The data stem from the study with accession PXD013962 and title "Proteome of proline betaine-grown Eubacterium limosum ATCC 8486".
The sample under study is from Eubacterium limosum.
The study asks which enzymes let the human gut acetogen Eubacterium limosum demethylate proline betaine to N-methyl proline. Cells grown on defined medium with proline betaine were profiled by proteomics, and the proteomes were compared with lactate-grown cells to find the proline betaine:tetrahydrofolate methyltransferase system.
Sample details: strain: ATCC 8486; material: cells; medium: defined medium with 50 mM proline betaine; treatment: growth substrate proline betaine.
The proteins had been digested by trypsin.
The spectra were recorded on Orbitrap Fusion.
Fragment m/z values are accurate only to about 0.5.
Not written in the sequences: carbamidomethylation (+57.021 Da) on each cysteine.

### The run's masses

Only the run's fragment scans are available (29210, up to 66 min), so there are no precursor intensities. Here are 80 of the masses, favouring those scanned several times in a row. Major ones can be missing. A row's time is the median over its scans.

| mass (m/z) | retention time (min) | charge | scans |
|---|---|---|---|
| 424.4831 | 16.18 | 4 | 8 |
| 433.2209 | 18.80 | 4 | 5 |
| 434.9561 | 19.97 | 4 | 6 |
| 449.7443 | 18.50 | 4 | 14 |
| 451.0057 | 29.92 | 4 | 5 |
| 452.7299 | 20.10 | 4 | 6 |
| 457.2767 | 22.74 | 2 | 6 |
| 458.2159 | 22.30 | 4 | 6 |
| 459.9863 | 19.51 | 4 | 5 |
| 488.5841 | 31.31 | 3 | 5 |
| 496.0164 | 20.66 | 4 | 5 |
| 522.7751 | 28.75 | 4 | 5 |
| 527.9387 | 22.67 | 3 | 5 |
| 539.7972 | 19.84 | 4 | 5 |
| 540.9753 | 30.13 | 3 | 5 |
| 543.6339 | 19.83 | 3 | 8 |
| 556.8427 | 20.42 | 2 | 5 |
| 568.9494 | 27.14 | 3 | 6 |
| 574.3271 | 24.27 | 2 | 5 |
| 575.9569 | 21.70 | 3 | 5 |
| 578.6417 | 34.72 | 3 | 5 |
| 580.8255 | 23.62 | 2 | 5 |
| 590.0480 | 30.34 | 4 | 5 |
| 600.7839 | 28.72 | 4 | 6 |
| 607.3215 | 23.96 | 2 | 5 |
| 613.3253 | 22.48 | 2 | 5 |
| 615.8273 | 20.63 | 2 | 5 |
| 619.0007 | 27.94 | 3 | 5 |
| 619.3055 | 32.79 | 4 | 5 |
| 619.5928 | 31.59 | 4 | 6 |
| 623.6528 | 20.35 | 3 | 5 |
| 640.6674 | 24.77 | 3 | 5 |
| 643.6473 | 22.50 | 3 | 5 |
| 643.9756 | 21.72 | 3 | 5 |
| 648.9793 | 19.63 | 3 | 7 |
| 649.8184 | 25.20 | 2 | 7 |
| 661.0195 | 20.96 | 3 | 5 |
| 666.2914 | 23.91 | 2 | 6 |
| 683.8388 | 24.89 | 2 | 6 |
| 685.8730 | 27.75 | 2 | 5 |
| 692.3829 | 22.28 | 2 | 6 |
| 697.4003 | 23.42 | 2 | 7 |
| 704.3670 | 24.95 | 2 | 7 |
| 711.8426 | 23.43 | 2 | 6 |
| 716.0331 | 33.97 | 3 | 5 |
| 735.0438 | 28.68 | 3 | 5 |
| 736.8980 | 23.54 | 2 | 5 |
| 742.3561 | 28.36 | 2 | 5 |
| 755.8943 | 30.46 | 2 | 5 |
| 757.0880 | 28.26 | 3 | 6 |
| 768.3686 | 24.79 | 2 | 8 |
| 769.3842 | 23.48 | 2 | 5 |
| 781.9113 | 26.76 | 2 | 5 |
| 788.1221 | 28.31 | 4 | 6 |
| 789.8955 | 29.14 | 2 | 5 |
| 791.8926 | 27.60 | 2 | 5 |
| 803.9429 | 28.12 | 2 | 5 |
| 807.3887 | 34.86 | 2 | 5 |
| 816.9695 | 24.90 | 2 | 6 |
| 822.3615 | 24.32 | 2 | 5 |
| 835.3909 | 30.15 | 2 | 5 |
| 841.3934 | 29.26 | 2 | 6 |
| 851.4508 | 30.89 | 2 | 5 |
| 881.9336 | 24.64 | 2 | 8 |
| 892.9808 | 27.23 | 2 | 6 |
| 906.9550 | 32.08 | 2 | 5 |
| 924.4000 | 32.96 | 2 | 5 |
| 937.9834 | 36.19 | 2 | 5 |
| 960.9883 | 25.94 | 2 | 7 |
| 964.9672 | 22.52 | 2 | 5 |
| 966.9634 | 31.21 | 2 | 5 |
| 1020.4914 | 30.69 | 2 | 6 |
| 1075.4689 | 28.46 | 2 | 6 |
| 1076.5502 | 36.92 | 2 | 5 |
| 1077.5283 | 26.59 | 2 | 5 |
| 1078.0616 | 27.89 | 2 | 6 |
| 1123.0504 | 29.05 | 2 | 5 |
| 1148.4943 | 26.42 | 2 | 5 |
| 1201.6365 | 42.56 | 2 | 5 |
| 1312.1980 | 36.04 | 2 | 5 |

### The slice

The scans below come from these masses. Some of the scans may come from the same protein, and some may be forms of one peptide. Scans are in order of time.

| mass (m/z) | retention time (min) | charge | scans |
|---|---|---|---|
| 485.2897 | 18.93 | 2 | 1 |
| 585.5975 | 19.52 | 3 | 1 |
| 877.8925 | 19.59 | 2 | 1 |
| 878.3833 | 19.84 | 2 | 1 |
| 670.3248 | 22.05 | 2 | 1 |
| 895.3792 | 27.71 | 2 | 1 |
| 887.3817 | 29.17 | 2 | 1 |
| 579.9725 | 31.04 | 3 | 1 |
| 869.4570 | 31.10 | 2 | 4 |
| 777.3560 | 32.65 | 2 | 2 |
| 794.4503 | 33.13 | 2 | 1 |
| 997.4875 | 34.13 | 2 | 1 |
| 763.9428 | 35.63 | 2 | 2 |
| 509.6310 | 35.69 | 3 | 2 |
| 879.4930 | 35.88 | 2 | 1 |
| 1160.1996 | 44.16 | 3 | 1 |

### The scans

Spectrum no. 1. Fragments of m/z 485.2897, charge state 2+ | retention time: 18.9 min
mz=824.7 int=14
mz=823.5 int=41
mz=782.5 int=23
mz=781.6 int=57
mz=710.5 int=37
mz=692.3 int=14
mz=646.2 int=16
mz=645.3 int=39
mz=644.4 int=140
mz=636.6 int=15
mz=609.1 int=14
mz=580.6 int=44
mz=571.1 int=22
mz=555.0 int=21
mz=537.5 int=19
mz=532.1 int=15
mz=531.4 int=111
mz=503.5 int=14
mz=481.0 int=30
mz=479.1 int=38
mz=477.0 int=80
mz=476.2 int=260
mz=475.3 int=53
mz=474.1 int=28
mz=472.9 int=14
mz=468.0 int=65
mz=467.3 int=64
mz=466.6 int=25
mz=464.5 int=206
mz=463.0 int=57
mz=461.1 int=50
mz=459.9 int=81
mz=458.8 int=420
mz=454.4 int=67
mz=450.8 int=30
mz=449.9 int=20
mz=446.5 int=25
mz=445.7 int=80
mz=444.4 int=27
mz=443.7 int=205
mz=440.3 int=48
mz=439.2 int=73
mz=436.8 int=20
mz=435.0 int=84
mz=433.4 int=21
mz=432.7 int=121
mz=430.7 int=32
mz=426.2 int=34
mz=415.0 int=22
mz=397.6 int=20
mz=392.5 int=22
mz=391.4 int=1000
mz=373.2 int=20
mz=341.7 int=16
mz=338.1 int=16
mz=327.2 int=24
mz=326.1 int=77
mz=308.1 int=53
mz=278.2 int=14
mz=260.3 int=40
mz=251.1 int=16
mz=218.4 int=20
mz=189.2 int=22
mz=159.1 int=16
Interpreted peaks:
y7^2+: 391.4
prec-18^2+: 476.2
y6: 644.4
y5: 531.4
y8^2+: 435.0
b3: 326.1
b4: 439.2
y7: 781.6
b3-18: 308.1
b8: 823.5
y2: 260.3
y6 M+1: 645.3
b7: 710.5
y7 M+1: 782.5
b2: 189.2
b8 M+1: 824.7
Putative peptide: TSHITAVLK (99%)

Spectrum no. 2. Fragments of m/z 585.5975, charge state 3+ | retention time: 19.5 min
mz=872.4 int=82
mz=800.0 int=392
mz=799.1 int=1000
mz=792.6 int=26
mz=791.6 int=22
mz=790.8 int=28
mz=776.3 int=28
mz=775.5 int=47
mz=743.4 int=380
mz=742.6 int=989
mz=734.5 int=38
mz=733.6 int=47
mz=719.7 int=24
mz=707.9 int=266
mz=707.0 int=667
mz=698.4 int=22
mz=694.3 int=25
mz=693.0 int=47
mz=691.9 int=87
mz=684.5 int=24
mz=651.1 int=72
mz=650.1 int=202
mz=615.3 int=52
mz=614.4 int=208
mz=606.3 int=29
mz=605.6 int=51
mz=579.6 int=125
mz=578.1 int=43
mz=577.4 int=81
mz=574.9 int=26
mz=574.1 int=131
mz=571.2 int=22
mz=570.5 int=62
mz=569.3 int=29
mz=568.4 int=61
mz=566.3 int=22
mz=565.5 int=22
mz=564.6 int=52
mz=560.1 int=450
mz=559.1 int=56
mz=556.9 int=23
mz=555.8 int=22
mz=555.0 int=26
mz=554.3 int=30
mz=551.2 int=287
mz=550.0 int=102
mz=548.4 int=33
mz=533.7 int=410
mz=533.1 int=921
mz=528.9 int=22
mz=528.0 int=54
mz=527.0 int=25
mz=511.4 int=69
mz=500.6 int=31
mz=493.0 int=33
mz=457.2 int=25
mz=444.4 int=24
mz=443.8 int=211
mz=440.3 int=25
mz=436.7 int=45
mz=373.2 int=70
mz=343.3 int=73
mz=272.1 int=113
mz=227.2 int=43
Interpreted peaks:
y14^2+: 799.1
y13^2+: 742.6
y14^3+: 533.1
y12^2+: 707.0
y10^2+: 614.4
y11^2+: 650.1
prec-18^3+: 579.6
b3: 272.1
y9^2+: 550.0
b13^2+: 691.9
b4: 343.3
y3: 373.2
b5: 457.2
Putative peptide: SALANAENNHNMDPEK (99%)

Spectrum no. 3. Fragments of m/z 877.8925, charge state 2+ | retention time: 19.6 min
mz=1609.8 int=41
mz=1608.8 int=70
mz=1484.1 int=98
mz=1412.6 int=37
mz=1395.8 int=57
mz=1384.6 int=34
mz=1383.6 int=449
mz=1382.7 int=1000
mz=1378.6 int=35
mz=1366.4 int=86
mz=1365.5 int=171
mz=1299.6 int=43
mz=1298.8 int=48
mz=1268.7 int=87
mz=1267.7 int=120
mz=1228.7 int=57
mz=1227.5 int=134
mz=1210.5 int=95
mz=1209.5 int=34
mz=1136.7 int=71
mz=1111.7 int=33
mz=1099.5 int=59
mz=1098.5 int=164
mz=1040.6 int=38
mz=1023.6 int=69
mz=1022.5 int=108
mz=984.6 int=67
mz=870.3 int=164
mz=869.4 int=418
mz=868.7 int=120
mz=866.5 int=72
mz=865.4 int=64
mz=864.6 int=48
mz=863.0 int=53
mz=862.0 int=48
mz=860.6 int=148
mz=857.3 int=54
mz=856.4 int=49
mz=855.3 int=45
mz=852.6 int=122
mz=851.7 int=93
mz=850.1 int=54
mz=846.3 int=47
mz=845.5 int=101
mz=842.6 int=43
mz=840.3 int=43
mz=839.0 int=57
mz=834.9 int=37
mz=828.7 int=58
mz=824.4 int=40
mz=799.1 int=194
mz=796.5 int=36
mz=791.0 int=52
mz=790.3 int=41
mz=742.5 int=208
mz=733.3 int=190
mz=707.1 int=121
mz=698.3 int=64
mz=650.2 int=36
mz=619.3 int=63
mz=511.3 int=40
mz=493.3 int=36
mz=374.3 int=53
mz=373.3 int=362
The same neutral mass as scan 2, at another charge and at about the same time. Shared peaks include that scan's y3, y12^2+, y13^2+ and y14^2+.
Interpreted peaks:
b13: 1382.7
b13 M+1: 1383.6
y3: 373.3
y13^2+: 742.5
y14^2+: 799.1
y6: 733.3
b13-17: 1365.5
y9: 1098.5
y10: 1227.5
y12^2+: 707.1
b12: 1267.7
prec-18^2+: 868.7
b10: 1022.5
y10-17: 1210.5
b12 M+1: 1268.7
b13-17 M+1: 1366.4
b11: 1136.7
b15: 1608.8
b10 M+1: 1023.6
y8: 984.6
y5: 619.3
y9 M+1: 1099.5
y3 M+1: 374.3
b15 M+1: 1609.8
b6-17: 511.3
y12: 1412.6
y10-18: 1209.5
Putative peptide: SALANAENNHNMDPEK (99%)

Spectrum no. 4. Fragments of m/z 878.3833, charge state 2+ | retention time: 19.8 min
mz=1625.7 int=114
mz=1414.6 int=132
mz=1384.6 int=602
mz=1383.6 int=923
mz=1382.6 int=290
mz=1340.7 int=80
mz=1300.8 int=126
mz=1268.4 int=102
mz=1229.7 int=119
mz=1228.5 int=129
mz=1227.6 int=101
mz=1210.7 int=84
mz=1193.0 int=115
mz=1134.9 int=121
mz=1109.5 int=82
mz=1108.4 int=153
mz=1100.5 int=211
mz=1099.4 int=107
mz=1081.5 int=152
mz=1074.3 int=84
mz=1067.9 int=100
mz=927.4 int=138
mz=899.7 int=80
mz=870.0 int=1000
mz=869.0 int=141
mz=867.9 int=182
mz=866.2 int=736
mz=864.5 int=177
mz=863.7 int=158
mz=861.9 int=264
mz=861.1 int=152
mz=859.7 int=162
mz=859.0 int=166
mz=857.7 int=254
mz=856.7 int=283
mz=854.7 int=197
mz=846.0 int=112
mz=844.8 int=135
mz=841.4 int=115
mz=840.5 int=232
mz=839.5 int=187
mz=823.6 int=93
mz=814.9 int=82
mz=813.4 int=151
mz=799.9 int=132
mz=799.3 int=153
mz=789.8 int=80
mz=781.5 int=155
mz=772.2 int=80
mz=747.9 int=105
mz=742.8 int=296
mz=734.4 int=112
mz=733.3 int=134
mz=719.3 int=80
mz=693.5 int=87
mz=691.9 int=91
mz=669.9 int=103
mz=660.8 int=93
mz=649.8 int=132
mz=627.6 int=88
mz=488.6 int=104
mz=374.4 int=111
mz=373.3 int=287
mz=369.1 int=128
Compared with scan 2, the neutral mass is about 0.98 Da heavier. The peaks in common include that scan's y3, y13^2+ and y14^2+.
Interpreted peaks:
b13: 1383.6
b13 M+1: 1384.6
y13^2+: 742.8
y3: 373.3
y14^2+: 799.3
y6: 733.3
y10: 1228.5
y10 M+1: 1229.7
y9: 1099.4
b12: 1268.4
b8: 772.2
Putative peptide: SALANAEN(+0.98)NHNMDPEK (55%); SALANAENN(+0.98)HNMDPEK (25%); SALAN(+0.98)AENNHNMDPEK (15%)
The site of the modification is ambiguous.

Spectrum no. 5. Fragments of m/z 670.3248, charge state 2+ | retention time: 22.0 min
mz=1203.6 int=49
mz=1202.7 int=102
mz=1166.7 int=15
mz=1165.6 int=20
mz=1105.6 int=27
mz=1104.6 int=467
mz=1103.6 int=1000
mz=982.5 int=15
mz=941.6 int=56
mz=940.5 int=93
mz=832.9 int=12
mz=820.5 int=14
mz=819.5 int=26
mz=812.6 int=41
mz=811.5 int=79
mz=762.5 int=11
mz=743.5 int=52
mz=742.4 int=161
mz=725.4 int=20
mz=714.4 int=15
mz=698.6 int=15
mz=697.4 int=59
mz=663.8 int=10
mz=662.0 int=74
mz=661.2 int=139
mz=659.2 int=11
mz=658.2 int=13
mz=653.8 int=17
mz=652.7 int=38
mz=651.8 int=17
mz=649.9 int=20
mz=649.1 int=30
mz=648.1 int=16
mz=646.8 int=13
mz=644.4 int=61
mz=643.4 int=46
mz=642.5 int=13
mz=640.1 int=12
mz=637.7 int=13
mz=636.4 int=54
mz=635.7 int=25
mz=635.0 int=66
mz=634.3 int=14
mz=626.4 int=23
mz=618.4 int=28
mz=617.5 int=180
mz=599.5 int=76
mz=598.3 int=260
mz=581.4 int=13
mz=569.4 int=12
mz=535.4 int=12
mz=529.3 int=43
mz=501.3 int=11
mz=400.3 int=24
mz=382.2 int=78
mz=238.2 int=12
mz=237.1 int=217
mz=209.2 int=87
Interpreted peaks:
y8: 1103.6
y8 M+1: 1104.6
y4: 598.3
b2: 237.1
b6: 742.4
prec-18^2+: 661.2
y9: 1202.7
y7: 940.5
a2: 209.2
b3-18: 382.2
y4 M+1: 599.5
y5: 697.4
y7 M+1: 941.6
b6 M+1: 743.5
y9 M+1: 1203.6
b5: 643.4
b4: 529.3
b3: 400.3
b5-17: 626.4
b6-17: 725.4
b9: 1165.6
y5 M+1: 698.6
b9 M+1: 1166.7
Putative peptide: HVYENVPYYR (99%)

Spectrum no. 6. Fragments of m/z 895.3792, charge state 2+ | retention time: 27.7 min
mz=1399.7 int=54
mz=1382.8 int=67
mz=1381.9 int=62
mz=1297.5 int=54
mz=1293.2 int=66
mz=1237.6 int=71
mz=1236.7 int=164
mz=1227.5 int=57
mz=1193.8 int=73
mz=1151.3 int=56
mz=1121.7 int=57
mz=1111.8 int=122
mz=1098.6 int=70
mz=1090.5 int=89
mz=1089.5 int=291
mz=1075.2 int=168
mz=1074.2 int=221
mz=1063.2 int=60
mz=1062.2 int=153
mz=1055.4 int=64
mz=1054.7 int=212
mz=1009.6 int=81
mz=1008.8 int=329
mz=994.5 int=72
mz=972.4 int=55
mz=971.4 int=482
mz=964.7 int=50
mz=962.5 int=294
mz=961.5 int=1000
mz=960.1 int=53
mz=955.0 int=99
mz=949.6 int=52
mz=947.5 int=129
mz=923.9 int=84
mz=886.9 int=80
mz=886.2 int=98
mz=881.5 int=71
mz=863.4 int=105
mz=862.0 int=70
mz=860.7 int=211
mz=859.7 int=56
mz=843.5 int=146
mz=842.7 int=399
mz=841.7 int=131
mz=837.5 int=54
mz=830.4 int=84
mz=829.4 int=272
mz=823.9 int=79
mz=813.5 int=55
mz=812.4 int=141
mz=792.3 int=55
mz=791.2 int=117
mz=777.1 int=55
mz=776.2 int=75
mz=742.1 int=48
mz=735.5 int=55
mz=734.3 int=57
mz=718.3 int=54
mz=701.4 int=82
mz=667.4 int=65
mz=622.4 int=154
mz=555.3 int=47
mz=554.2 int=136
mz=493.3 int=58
Interpreted peaks:
y8: 961.5
y8 M+1: 962.5
y9: 1089.5
b6: 829.4
y10: 1236.7
y5: 622.4
b6-17: 812.4
b4: 554.2
y9 M+1: 1090.5
b6 M+1: 830.4
b5: 701.4
y10 M+1: 1237.6
b8: 1055.4
y4: 493.3
b6-17 M+1: 813.5
b10: 1297.5
y11: 1399.7
y6-17: 718.3
b4 M+1: 555.3
Putative peptide: M(+15.99)ENYFQPEIECASR (99%)

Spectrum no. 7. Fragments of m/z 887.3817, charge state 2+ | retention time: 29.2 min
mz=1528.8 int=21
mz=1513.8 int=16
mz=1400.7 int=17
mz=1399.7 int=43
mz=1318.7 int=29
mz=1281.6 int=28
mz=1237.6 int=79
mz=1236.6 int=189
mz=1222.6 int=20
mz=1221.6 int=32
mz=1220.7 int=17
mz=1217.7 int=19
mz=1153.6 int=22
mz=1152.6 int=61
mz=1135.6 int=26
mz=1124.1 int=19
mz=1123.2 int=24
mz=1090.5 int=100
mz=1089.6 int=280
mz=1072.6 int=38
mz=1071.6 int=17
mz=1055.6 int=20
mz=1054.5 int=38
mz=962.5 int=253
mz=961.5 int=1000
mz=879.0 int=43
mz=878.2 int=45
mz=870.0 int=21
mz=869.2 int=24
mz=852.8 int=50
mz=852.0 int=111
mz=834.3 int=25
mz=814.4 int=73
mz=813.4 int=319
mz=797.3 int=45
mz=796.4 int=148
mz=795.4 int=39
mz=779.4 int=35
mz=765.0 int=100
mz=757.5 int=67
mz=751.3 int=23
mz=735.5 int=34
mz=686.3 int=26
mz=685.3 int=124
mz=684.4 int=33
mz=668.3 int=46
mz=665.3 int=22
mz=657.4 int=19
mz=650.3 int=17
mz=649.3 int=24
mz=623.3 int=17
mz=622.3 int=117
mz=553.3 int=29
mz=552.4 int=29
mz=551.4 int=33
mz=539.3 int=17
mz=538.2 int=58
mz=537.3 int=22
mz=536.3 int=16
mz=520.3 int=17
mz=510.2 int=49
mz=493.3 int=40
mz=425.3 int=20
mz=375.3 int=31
Against scan 6, this peptide measures about 15.99 Da lighter. Recurring here: that scan's y4, y5, y8, y9, y10 and y11. Shifted by that mass: scan 6's b4 to 538.2, b5 to 685.3, b6 to 813.4, b10 to 1281.6.
Interpreted peaks:
y8: 961.5
b6: 813.4
y9: 1089.6
y8 M+1: 962.5
y10: 1236.6
b6-17: 796.4
b5: 685.3
y5: 622.3
y9 M+1: 1090.5
y10 M+1: 1237.6
b6 M+1: 814.4
y12^2+: 757.5
b9: 1152.6
b4: 538.2
a4: 510.2
b5-17: 668.3
b6-17 M+1: 797.3
y11: 1399.7
y4: 493.3
b6-18: 795.4
y9-17: 1072.6
y6: 735.5
b3: 375.3
b10: 1281.6
b9-17: 1135.6
b5 M+1: 686.3
b9 M+1: 1153.6
y9-18: 1071.6
b4 M+1: 539.3
y5 M+1: 623.3
b4-18: 520.3
y11 M+1: 1400.7
Putative peptide: MENYFQPEIECASR (99%)

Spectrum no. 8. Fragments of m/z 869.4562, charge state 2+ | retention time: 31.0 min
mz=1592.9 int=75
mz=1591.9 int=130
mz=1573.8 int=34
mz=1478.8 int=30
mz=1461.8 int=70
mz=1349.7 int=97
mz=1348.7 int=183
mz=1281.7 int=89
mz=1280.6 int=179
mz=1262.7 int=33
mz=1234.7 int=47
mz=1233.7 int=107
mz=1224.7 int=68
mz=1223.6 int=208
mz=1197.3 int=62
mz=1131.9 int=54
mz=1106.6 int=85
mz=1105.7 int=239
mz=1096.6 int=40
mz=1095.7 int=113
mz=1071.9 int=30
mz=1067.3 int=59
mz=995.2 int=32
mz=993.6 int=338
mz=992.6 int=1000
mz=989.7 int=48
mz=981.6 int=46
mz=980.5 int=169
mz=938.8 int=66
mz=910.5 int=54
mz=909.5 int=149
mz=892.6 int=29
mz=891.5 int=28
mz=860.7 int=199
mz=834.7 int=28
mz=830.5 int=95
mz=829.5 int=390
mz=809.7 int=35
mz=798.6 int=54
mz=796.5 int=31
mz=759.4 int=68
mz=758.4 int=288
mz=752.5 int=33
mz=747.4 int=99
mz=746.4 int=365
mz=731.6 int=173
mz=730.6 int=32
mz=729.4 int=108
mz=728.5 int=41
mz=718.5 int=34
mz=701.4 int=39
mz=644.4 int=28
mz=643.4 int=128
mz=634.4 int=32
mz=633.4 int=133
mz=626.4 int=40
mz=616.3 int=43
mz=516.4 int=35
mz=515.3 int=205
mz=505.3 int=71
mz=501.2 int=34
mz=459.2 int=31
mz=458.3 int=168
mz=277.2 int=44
Interpreted peaks:
y9: 992.6
y8: 829.5
b6: 746.4
y9 M+1: 993.6
y7: 758.4
y10: 1105.7
b10: 1223.6
y5: 515.3
prec-18^2+: 860.7
y12: 1348.7
b11: 1280.6
y13^2+: 731.6
b8: 980.5
y4: 458.3
b7: 909.5
b5: 633.4
b14: 1591.9
y6: 643.4
b9: 1095.7
b6-17: 729.4
y11: 1233.7
b6 M+1: 747.4
y12 M+1: 1349.7
y8 M+1: 830.5
b11 M+1: 1281.7
y10 M+1: 1106.6
b14 M+1: 1592.9
b4: 505.3
y7 M+1: 759.4
b10 M+1: 1224.7
b7 M+1: 910.5
y11 M+1: 1234.7
b8 M+1: 981.6
b2: 277.2
b5-17: 616.3
b6-18: 728.5
b9 M+1: 1096.6
y6-17: 626.4
y5 M+1: 516.4
a6: 718.5
b14-18: 1573.8
b11-18: 1262.7
b6-17 M+1: 730.6
b5 M+1: 634.4
y4 M+1: 459.2
b13: 1478.8
b7-17: 892.6
y6 M+1: 644.4
b7-18: 891.5
Putative peptide: LYIDQIYADQGPTLK (99%)

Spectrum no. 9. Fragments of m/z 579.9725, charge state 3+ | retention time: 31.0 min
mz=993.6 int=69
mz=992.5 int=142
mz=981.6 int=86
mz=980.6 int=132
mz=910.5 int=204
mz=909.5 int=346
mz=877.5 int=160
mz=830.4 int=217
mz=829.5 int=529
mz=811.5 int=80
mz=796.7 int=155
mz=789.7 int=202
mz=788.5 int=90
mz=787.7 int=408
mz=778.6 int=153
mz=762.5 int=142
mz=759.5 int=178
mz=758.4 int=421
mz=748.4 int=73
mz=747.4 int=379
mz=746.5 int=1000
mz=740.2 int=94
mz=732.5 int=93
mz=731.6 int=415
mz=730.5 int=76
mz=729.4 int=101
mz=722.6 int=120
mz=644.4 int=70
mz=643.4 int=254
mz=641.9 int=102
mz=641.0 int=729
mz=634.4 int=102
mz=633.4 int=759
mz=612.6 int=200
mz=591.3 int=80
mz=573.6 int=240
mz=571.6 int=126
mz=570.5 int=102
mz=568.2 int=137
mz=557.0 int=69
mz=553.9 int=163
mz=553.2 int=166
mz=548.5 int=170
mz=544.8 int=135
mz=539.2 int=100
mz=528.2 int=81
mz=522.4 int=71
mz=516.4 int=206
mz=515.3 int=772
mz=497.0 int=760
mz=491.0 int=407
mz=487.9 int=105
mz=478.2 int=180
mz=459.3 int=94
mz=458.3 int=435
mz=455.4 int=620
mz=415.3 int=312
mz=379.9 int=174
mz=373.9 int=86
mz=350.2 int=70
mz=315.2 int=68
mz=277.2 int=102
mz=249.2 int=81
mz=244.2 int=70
Same neutral mass as scan 8, at another charge and at about the same time. Shared peaks include scan 8's b8, y4, y5, y6, y7, y8, y9 and y13^2+.
Interpreted peaks:
b6: 746.5
y5: 515.3
y9^2+: 497.0
b5: 633.4
b11^2+: 641.0
b7^2+: 455.4
y8: 829.5
y4: 458.3
y7: 758.4
y13^2+: 731.6
b14-18^2+: 787.7
b8^2+: 491.0
b6 M+1: 747.4
b7: 909.5
y8^2+: 415.3
y6: 643.4
y8 M+1: 830.4
y5 M+1: 516.4
b7 M+1: 910.5
b10^2+: 612.6
y7 M+1: 759.5
y7^2+: 379.9
b9^2+: 548.5
y10^2+: 553.2
b14^2+: 796.7
y9: 992.5
b8: 980.6
b5 M+1: 634.4
b2: 277.2
b6-17: 729.4
y4 M+1: 459.3
b13^2+: 740.2
b8 M+1: 981.6
a2: 249.2
y8-18: 811.5
y6 M+1: 644.4
y9 M+1: 993.6
Putative peptide: LYIDQIYADQGPTLK (99%)

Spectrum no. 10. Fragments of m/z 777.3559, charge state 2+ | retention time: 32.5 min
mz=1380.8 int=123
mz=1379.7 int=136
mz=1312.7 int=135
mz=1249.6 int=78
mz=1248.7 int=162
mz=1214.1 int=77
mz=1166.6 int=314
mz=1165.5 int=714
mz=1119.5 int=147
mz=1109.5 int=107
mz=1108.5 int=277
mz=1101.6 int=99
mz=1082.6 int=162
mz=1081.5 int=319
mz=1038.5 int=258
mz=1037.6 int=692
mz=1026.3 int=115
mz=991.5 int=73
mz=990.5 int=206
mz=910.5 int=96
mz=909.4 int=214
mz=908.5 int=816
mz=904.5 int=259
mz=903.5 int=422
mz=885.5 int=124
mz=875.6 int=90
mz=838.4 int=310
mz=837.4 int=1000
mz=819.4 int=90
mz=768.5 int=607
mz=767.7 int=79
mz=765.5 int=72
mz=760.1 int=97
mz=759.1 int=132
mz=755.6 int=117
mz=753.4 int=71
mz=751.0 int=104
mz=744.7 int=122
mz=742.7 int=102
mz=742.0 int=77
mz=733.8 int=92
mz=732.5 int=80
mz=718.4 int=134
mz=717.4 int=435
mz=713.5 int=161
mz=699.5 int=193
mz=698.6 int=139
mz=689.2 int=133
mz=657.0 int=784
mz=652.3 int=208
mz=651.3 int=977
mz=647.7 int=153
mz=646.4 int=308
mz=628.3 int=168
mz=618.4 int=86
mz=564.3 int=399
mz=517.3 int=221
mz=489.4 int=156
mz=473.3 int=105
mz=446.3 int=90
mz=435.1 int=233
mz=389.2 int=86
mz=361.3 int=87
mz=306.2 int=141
Interpreted peaks:
y6: 837.4
y5: 651.3
y7: 908.5
y11^2+: 657.0
y10: 1165.5
y8: 1037.6
prec-18^2+: 768.5
b8: 717.4
b9: 903.5
y4: 564.3
y10 M+1: 1166.6
y6 M+1: 838.4
b7: 646.4
y9: 1108.5
b9 M+1: 904.5
y8 M+1: 1038.5
y3: 435.1
b6: 517.3
y7 M+1: 909.4
y5 M+1: 652.3
b10: 990.5
b7-18: 628.3
b12: 1248.7
y12^2+: 713.5
a6: 489.4
b11: 1119.5
y2: 306.2
b13: 1379.7
y11: 1312.7
b8 M+1: 718.4
b9-18: 885.5
b13 M+1: 1380.8
y9 M+1: 1109.5
b11-18: 1101.6
y6-18: 819.4
b5: 446.3
a4: 361.3
b4: 389.2
a7: 618.4
b12 M+1: 1249.6
y13^2+: 742.0
b10 M+1: 991.5
Putative peptide: AGIFGAEAWSEEMR (99%)

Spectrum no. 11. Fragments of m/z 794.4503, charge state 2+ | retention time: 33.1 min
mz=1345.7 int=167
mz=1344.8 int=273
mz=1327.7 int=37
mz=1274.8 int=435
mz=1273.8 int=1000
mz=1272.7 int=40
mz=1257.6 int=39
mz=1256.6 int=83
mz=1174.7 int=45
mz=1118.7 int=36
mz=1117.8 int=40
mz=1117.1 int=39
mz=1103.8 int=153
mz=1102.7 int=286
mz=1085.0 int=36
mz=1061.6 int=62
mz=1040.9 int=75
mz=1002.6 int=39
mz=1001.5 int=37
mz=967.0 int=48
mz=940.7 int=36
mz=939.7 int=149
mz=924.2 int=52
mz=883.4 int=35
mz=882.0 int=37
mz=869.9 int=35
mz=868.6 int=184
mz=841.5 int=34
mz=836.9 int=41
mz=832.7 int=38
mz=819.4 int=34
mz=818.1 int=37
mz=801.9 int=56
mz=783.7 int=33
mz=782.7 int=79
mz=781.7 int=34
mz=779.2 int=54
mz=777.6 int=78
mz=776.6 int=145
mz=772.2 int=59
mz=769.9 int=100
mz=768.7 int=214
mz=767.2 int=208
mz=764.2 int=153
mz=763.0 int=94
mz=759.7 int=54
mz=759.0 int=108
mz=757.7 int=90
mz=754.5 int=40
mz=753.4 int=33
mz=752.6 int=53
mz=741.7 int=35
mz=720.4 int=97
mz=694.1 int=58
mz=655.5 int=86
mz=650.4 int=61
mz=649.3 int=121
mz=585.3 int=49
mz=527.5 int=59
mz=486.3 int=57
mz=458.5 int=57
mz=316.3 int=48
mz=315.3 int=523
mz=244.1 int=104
Interpreted peaks:
b12: 1273.8
y3: 315.3
b12 M+1: 1274.8
y10: 1102.7
b13: 1344.8
y8: 868.6
b13 M+1: 1345.7
y10 M+1: 1103.8
y9: 939.7
b6: 649.3
y14^2+: 759.0
y2: 244.1
b7: 720.4
y6: 655.5
b12-17: 1256.6
b10: 1061.6
b6 M+1: 650.4
y5: 527.5
b5: 486.3
b11: 1174.7
y7: 754.5
b12-17 M+1: 1257.6
y9 M+1: 940.7
Putative peptide: AMLGIYANVQLVAPK (99%)

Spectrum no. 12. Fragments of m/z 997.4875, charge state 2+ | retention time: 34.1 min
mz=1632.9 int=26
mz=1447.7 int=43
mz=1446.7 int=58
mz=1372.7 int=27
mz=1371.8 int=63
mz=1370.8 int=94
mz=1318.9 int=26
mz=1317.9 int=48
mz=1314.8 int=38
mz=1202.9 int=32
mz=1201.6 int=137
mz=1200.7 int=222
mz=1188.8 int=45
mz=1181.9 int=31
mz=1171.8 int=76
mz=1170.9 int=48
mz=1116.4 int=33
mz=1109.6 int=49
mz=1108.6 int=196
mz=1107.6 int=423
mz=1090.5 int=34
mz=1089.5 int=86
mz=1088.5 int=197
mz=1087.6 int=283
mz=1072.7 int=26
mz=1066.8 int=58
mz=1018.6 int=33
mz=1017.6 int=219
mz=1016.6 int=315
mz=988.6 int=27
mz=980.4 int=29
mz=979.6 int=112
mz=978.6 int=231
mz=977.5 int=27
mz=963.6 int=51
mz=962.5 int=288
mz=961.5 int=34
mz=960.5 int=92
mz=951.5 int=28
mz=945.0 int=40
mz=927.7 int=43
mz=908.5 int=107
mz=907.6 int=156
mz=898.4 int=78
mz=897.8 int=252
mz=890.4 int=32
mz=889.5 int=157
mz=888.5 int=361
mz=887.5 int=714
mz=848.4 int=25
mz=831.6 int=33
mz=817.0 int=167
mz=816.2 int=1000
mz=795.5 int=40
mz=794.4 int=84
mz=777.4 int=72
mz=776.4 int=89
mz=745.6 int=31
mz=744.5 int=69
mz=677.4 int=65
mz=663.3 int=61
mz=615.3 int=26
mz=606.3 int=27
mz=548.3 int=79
Interpreted peaks:
y14^2+: 816.2
y7: 887.5
b10: 1107.6
y7 M+1: 888.5
y8: 1016.6
y9: 1087.6
y15^2+: 897.8
b9: 978.6
y10: 1200.7
y8 M+1: 1017.6
y9 M+1: 1088.5
b10 M+1: 1108.6
b8: 907.6
y10 M+1: 1201.6
b9 M+1: 979.6
b8 M+1: 908.5
y12: 1370.8
b9-18: 960.5
b7-18: 776.4
b7: 794.4
y4: 548.3
y5: 677.4
y12 M+1: 1371.8
b6-18: 663.3
b13: 1446.7
b13 M+1: 1447.7
b7 M+1: 795.5
b9-18 M+1: 961.5
b5-18: 606.3
prec-18^2+: 988.6
Putative peptide: EAYPYGLLAEPLENCVR (99%)

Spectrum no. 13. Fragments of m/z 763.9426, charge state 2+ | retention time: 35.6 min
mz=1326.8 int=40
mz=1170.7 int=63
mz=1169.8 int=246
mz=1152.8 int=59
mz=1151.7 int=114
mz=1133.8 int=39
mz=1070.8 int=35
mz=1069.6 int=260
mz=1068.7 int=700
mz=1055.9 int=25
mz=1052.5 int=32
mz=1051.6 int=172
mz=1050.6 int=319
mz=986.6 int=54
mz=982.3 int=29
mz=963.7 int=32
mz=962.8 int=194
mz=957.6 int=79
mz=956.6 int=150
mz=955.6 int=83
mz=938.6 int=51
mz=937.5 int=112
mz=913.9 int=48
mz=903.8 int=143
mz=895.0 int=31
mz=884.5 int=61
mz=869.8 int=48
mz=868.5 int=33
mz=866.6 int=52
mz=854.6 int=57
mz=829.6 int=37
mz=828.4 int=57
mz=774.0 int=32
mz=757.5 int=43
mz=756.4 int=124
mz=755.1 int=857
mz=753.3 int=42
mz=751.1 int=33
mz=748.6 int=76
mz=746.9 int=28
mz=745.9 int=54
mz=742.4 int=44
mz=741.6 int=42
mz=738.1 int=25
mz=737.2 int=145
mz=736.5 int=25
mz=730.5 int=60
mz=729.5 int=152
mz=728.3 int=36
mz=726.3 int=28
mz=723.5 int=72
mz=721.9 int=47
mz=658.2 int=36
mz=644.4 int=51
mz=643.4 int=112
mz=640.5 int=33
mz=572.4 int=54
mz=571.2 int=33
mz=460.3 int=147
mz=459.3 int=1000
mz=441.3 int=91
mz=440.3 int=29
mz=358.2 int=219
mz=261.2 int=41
Interpreted peaks:
y4: 459.3
prec-18^2+: 755.1
b11: 1068.7
b11-18: 1050.6
y10: 1069.6
b12: 1169.8
y3: 358.2
b11-18 M+1: 1051.6
y9: 956.6
y4 M+1: 460.3
y7: 756.4
b12-18: 1151.7
y6: 643.4
b10-18: 937.5
y4-18: 441.3
b10: 955.6
y9 M+1: 957.6
b12 M+1: 1170.7
b9: 884.5
b12-18 M+1: 1152.8
y5: 572.4
b9-18: 866.6
y6 M+1: 644.4
y7 M+1: 757.5
b8-18: 753.3
y2: 261.2
y13: 1326.8
b7: 658.2
y10 M+1: 1070.8
b6: 571.2
b7-18: 640.5
b5-18: 440.3
Putative peptide: SLGEALSILALTPNK (99%)

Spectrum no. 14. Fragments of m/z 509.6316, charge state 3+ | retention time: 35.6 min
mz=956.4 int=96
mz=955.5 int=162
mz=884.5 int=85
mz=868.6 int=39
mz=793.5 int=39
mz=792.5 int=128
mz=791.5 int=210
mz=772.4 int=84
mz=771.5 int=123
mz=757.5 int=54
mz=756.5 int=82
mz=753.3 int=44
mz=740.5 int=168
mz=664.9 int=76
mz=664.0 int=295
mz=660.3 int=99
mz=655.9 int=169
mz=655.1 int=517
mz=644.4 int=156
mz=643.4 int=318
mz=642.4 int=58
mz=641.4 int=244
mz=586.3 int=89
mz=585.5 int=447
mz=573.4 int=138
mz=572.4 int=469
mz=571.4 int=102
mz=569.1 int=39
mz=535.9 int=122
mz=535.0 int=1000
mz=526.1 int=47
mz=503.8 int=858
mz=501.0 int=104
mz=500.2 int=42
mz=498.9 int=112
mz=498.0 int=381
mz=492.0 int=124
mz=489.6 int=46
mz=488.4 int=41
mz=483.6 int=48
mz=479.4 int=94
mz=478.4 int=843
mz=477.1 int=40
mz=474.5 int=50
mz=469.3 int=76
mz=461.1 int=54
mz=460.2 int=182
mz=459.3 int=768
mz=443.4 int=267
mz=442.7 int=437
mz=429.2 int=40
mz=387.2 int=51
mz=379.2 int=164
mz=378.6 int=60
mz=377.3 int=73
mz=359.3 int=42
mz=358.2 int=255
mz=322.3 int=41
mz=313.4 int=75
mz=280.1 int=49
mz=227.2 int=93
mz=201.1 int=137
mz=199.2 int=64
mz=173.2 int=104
The same neutral mass as scan 13, in a different charge state and at about the same time. Shared peaks include that scan's b9, b10, y3, y4, y5, y6 and y7.
Interpreted peaks:
b11^2+: 535.0
prec-18^3+: 503.8
b10^2+: 478.4
y4: 459.3
y13-18^2+: 655.1
y5: 572.4
b12^2+: 585.5
b9^2+: 442.7
y6: 643.4
y13^2+: 664.0
y3: 358.2
y4 M+1: 460.2
b10: 955.5
y6 M+1: 644.4
y5 M+1: 573.4
b2: 201.1
b8: 771.5
a2: 173.2
b10 M+1: 956.4
b9: 884.5
y7: 756.5
b10-18^2+: 469.3
b8-18^2+: 377.3
b4: 387.2
y3 M+1: 359.3
y6^2+: 322.3
Putative peptide: SLGEALSILALTPNK (99%)

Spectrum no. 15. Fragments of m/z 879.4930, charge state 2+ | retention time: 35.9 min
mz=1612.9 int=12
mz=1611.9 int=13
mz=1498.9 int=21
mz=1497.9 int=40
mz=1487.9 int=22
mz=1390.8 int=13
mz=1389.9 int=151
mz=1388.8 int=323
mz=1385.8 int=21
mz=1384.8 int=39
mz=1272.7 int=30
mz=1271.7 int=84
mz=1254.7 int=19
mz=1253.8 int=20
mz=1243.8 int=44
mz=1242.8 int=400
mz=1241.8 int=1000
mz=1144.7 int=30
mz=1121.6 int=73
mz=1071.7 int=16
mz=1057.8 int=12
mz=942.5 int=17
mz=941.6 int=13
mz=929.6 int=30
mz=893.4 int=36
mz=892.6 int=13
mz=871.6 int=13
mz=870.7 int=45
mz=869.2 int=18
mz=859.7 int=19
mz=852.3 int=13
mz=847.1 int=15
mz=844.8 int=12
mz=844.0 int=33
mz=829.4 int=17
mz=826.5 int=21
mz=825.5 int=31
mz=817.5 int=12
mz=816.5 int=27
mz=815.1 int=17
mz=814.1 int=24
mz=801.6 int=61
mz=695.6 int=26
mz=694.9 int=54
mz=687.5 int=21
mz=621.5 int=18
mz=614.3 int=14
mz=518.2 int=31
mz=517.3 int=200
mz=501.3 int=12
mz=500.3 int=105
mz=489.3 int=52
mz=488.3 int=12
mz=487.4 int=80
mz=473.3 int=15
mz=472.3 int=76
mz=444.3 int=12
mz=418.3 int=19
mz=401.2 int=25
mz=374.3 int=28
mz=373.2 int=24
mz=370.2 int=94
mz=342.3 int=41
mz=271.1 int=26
Interpreted peaks:
y11: 1241.8
y11 M+1: 1242.8
y12: 1388.8
b5: 517.3
y12 M+1: 1389.9
b5-17: 500.3
b4: 370.2
b12: 1271.7
y4: 487.4
y14^2+: 801.6
y12^2+: 694.9
a5: 489.3
prec-18^2+: 870.7
a4: 342.3
b14: 1497.9
b13: 1384.8
b5 M+1: 518.2
y8: 929.6
b12 M+1: 1272.7
y3: 374.3
y7: 816.5
b3: 271.1
y13: 1487.9
b13 M+1: 1385.8
b14 M+1: 1498.9
y6: 687.5
b9: 942.5
b15: 1611.9
b5-17 M+1: 501.3
y7 M+1: 817.5
b15 M+1: 1612.9
y4 M+1: 488.3
Putative peptide: GVNVFPSQIETVLLNK (99%)

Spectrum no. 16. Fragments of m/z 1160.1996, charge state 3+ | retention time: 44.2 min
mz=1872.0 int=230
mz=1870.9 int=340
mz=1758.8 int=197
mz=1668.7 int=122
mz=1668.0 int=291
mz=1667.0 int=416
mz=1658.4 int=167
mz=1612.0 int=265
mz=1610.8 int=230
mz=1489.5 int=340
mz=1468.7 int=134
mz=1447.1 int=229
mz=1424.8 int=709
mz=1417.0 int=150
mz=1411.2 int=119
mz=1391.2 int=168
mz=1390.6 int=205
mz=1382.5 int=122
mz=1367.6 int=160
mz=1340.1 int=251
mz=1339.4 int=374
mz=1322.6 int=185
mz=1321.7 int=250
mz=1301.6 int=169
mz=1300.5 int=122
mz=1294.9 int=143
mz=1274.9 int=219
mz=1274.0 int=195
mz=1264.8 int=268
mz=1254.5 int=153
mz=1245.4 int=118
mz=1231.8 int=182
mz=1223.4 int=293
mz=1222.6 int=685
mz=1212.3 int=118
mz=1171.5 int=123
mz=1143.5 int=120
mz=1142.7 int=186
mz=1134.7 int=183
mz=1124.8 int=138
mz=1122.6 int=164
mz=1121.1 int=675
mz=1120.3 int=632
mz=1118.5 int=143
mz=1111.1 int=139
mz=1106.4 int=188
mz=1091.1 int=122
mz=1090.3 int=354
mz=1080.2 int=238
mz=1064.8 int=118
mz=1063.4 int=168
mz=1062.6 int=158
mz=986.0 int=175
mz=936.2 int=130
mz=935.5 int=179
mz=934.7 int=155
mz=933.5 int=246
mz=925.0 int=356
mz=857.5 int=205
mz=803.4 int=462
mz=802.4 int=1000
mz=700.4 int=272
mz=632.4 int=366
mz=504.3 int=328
Interpreted peaks:
y7: 802.4
y10: 1222.6
b21-18^2+: 1120.3
y7 M+1: 803.4
b30^2+: 1667.0
b24^2+: 1339.4
y5: 632.4
b17: 1870.9
y4: 504.3
y10 M+1: 1223.4
b7: 700.4
b23-18^2+: 1264.8
b15 M+1: 1612.0
y11: 1321.7
y8: 933.5
b15: 1610.8
b17 M+1: 1872.0
y25^2+: 1447.1
y24^2+: 1390.6
b23^2+: 1274.0
y11 M+1: 1322.6
b25^2+: 1367.6
y9: 1062.6
b13: 1468.7
b17^2+: 936.2
Putative peptide: DLGSTILCCTPSYAAFLGETVCEMGLQDEIK (90%)

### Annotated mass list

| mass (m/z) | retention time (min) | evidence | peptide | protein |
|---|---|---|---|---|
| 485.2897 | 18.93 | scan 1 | TSHITAVLK | rplV |
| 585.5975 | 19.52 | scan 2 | SALANAENNHNMDPEK | rplV |
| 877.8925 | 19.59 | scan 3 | SALANAENNHNMDPEK | rplV |
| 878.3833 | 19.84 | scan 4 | SALANAEN(+0.98)NHNMDPEK (site uncertain) | rplV |
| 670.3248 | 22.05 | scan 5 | HVYENVPYYR | Phenylacetate-coenzyme A ligase (A0AAC9W3Q2) |
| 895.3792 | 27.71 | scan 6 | M(+15.99)ENYFQPEIECASR | Phenylacetate-coenzyme A ligase (A0AAC9W3Q2) |
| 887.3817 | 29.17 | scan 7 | MENYFQPEIECASR | Phenylacetate-coenzyme A ligase (A0AAC9W3Q2) |
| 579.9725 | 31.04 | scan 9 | LYIDQIYADQGPTLK | rplV |
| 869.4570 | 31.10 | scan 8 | LYIDQIYADQGPTLK | rplV |
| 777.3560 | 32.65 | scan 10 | AGIFGAEAWSEEMR | Phenylacetate-coenzyme A ligase (A0AAC9W3Q2) |
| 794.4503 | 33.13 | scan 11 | AMLGIYANVQLVAPK | Phenylacetate-coenzyme A ligase (A0AAC9W3Q2) |
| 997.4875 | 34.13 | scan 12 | EAYPYGLLAEPLENCVR | Phenylacetate-coenzyme A ligase (A0AAC9W3Q2) |
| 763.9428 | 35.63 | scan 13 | SLGEALSILALTPNK | rplV |
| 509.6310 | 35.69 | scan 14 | SLGEALSILALTPNK | rplV |
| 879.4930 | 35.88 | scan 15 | GVNVFPSQIETVLLNK | Phenylacetate-coenzyme A ligase (A0AAC9W3Q2) |
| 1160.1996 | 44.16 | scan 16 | DLGSTILCCTPSYAAFLGETVCEMGLQDEIK | Phenylacetate-coenzyme A ligase (A0AAC9W3Q2) |

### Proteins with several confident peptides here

- Scans 1, 2, 3, 4, 8, 9, 13 and 14: 4 peptides of Large ribosomal subunit protein uL22 (rplV, A0A0U3FCC7). These scans cover residues 28-42, 53-83 and 100-108 of its 114 residues.
- Scans 5, 6, 7, 10, 11, 12, 15 and 16: 7 peptides of Phenylacetate-coenzyme A ligase (B2M23_11515, A0AAC9W3Q2). These scans cover residues 1-14, 31-40, 72-88, 174-204, 207-220, 335-350 and 400-414 of its 433 residues.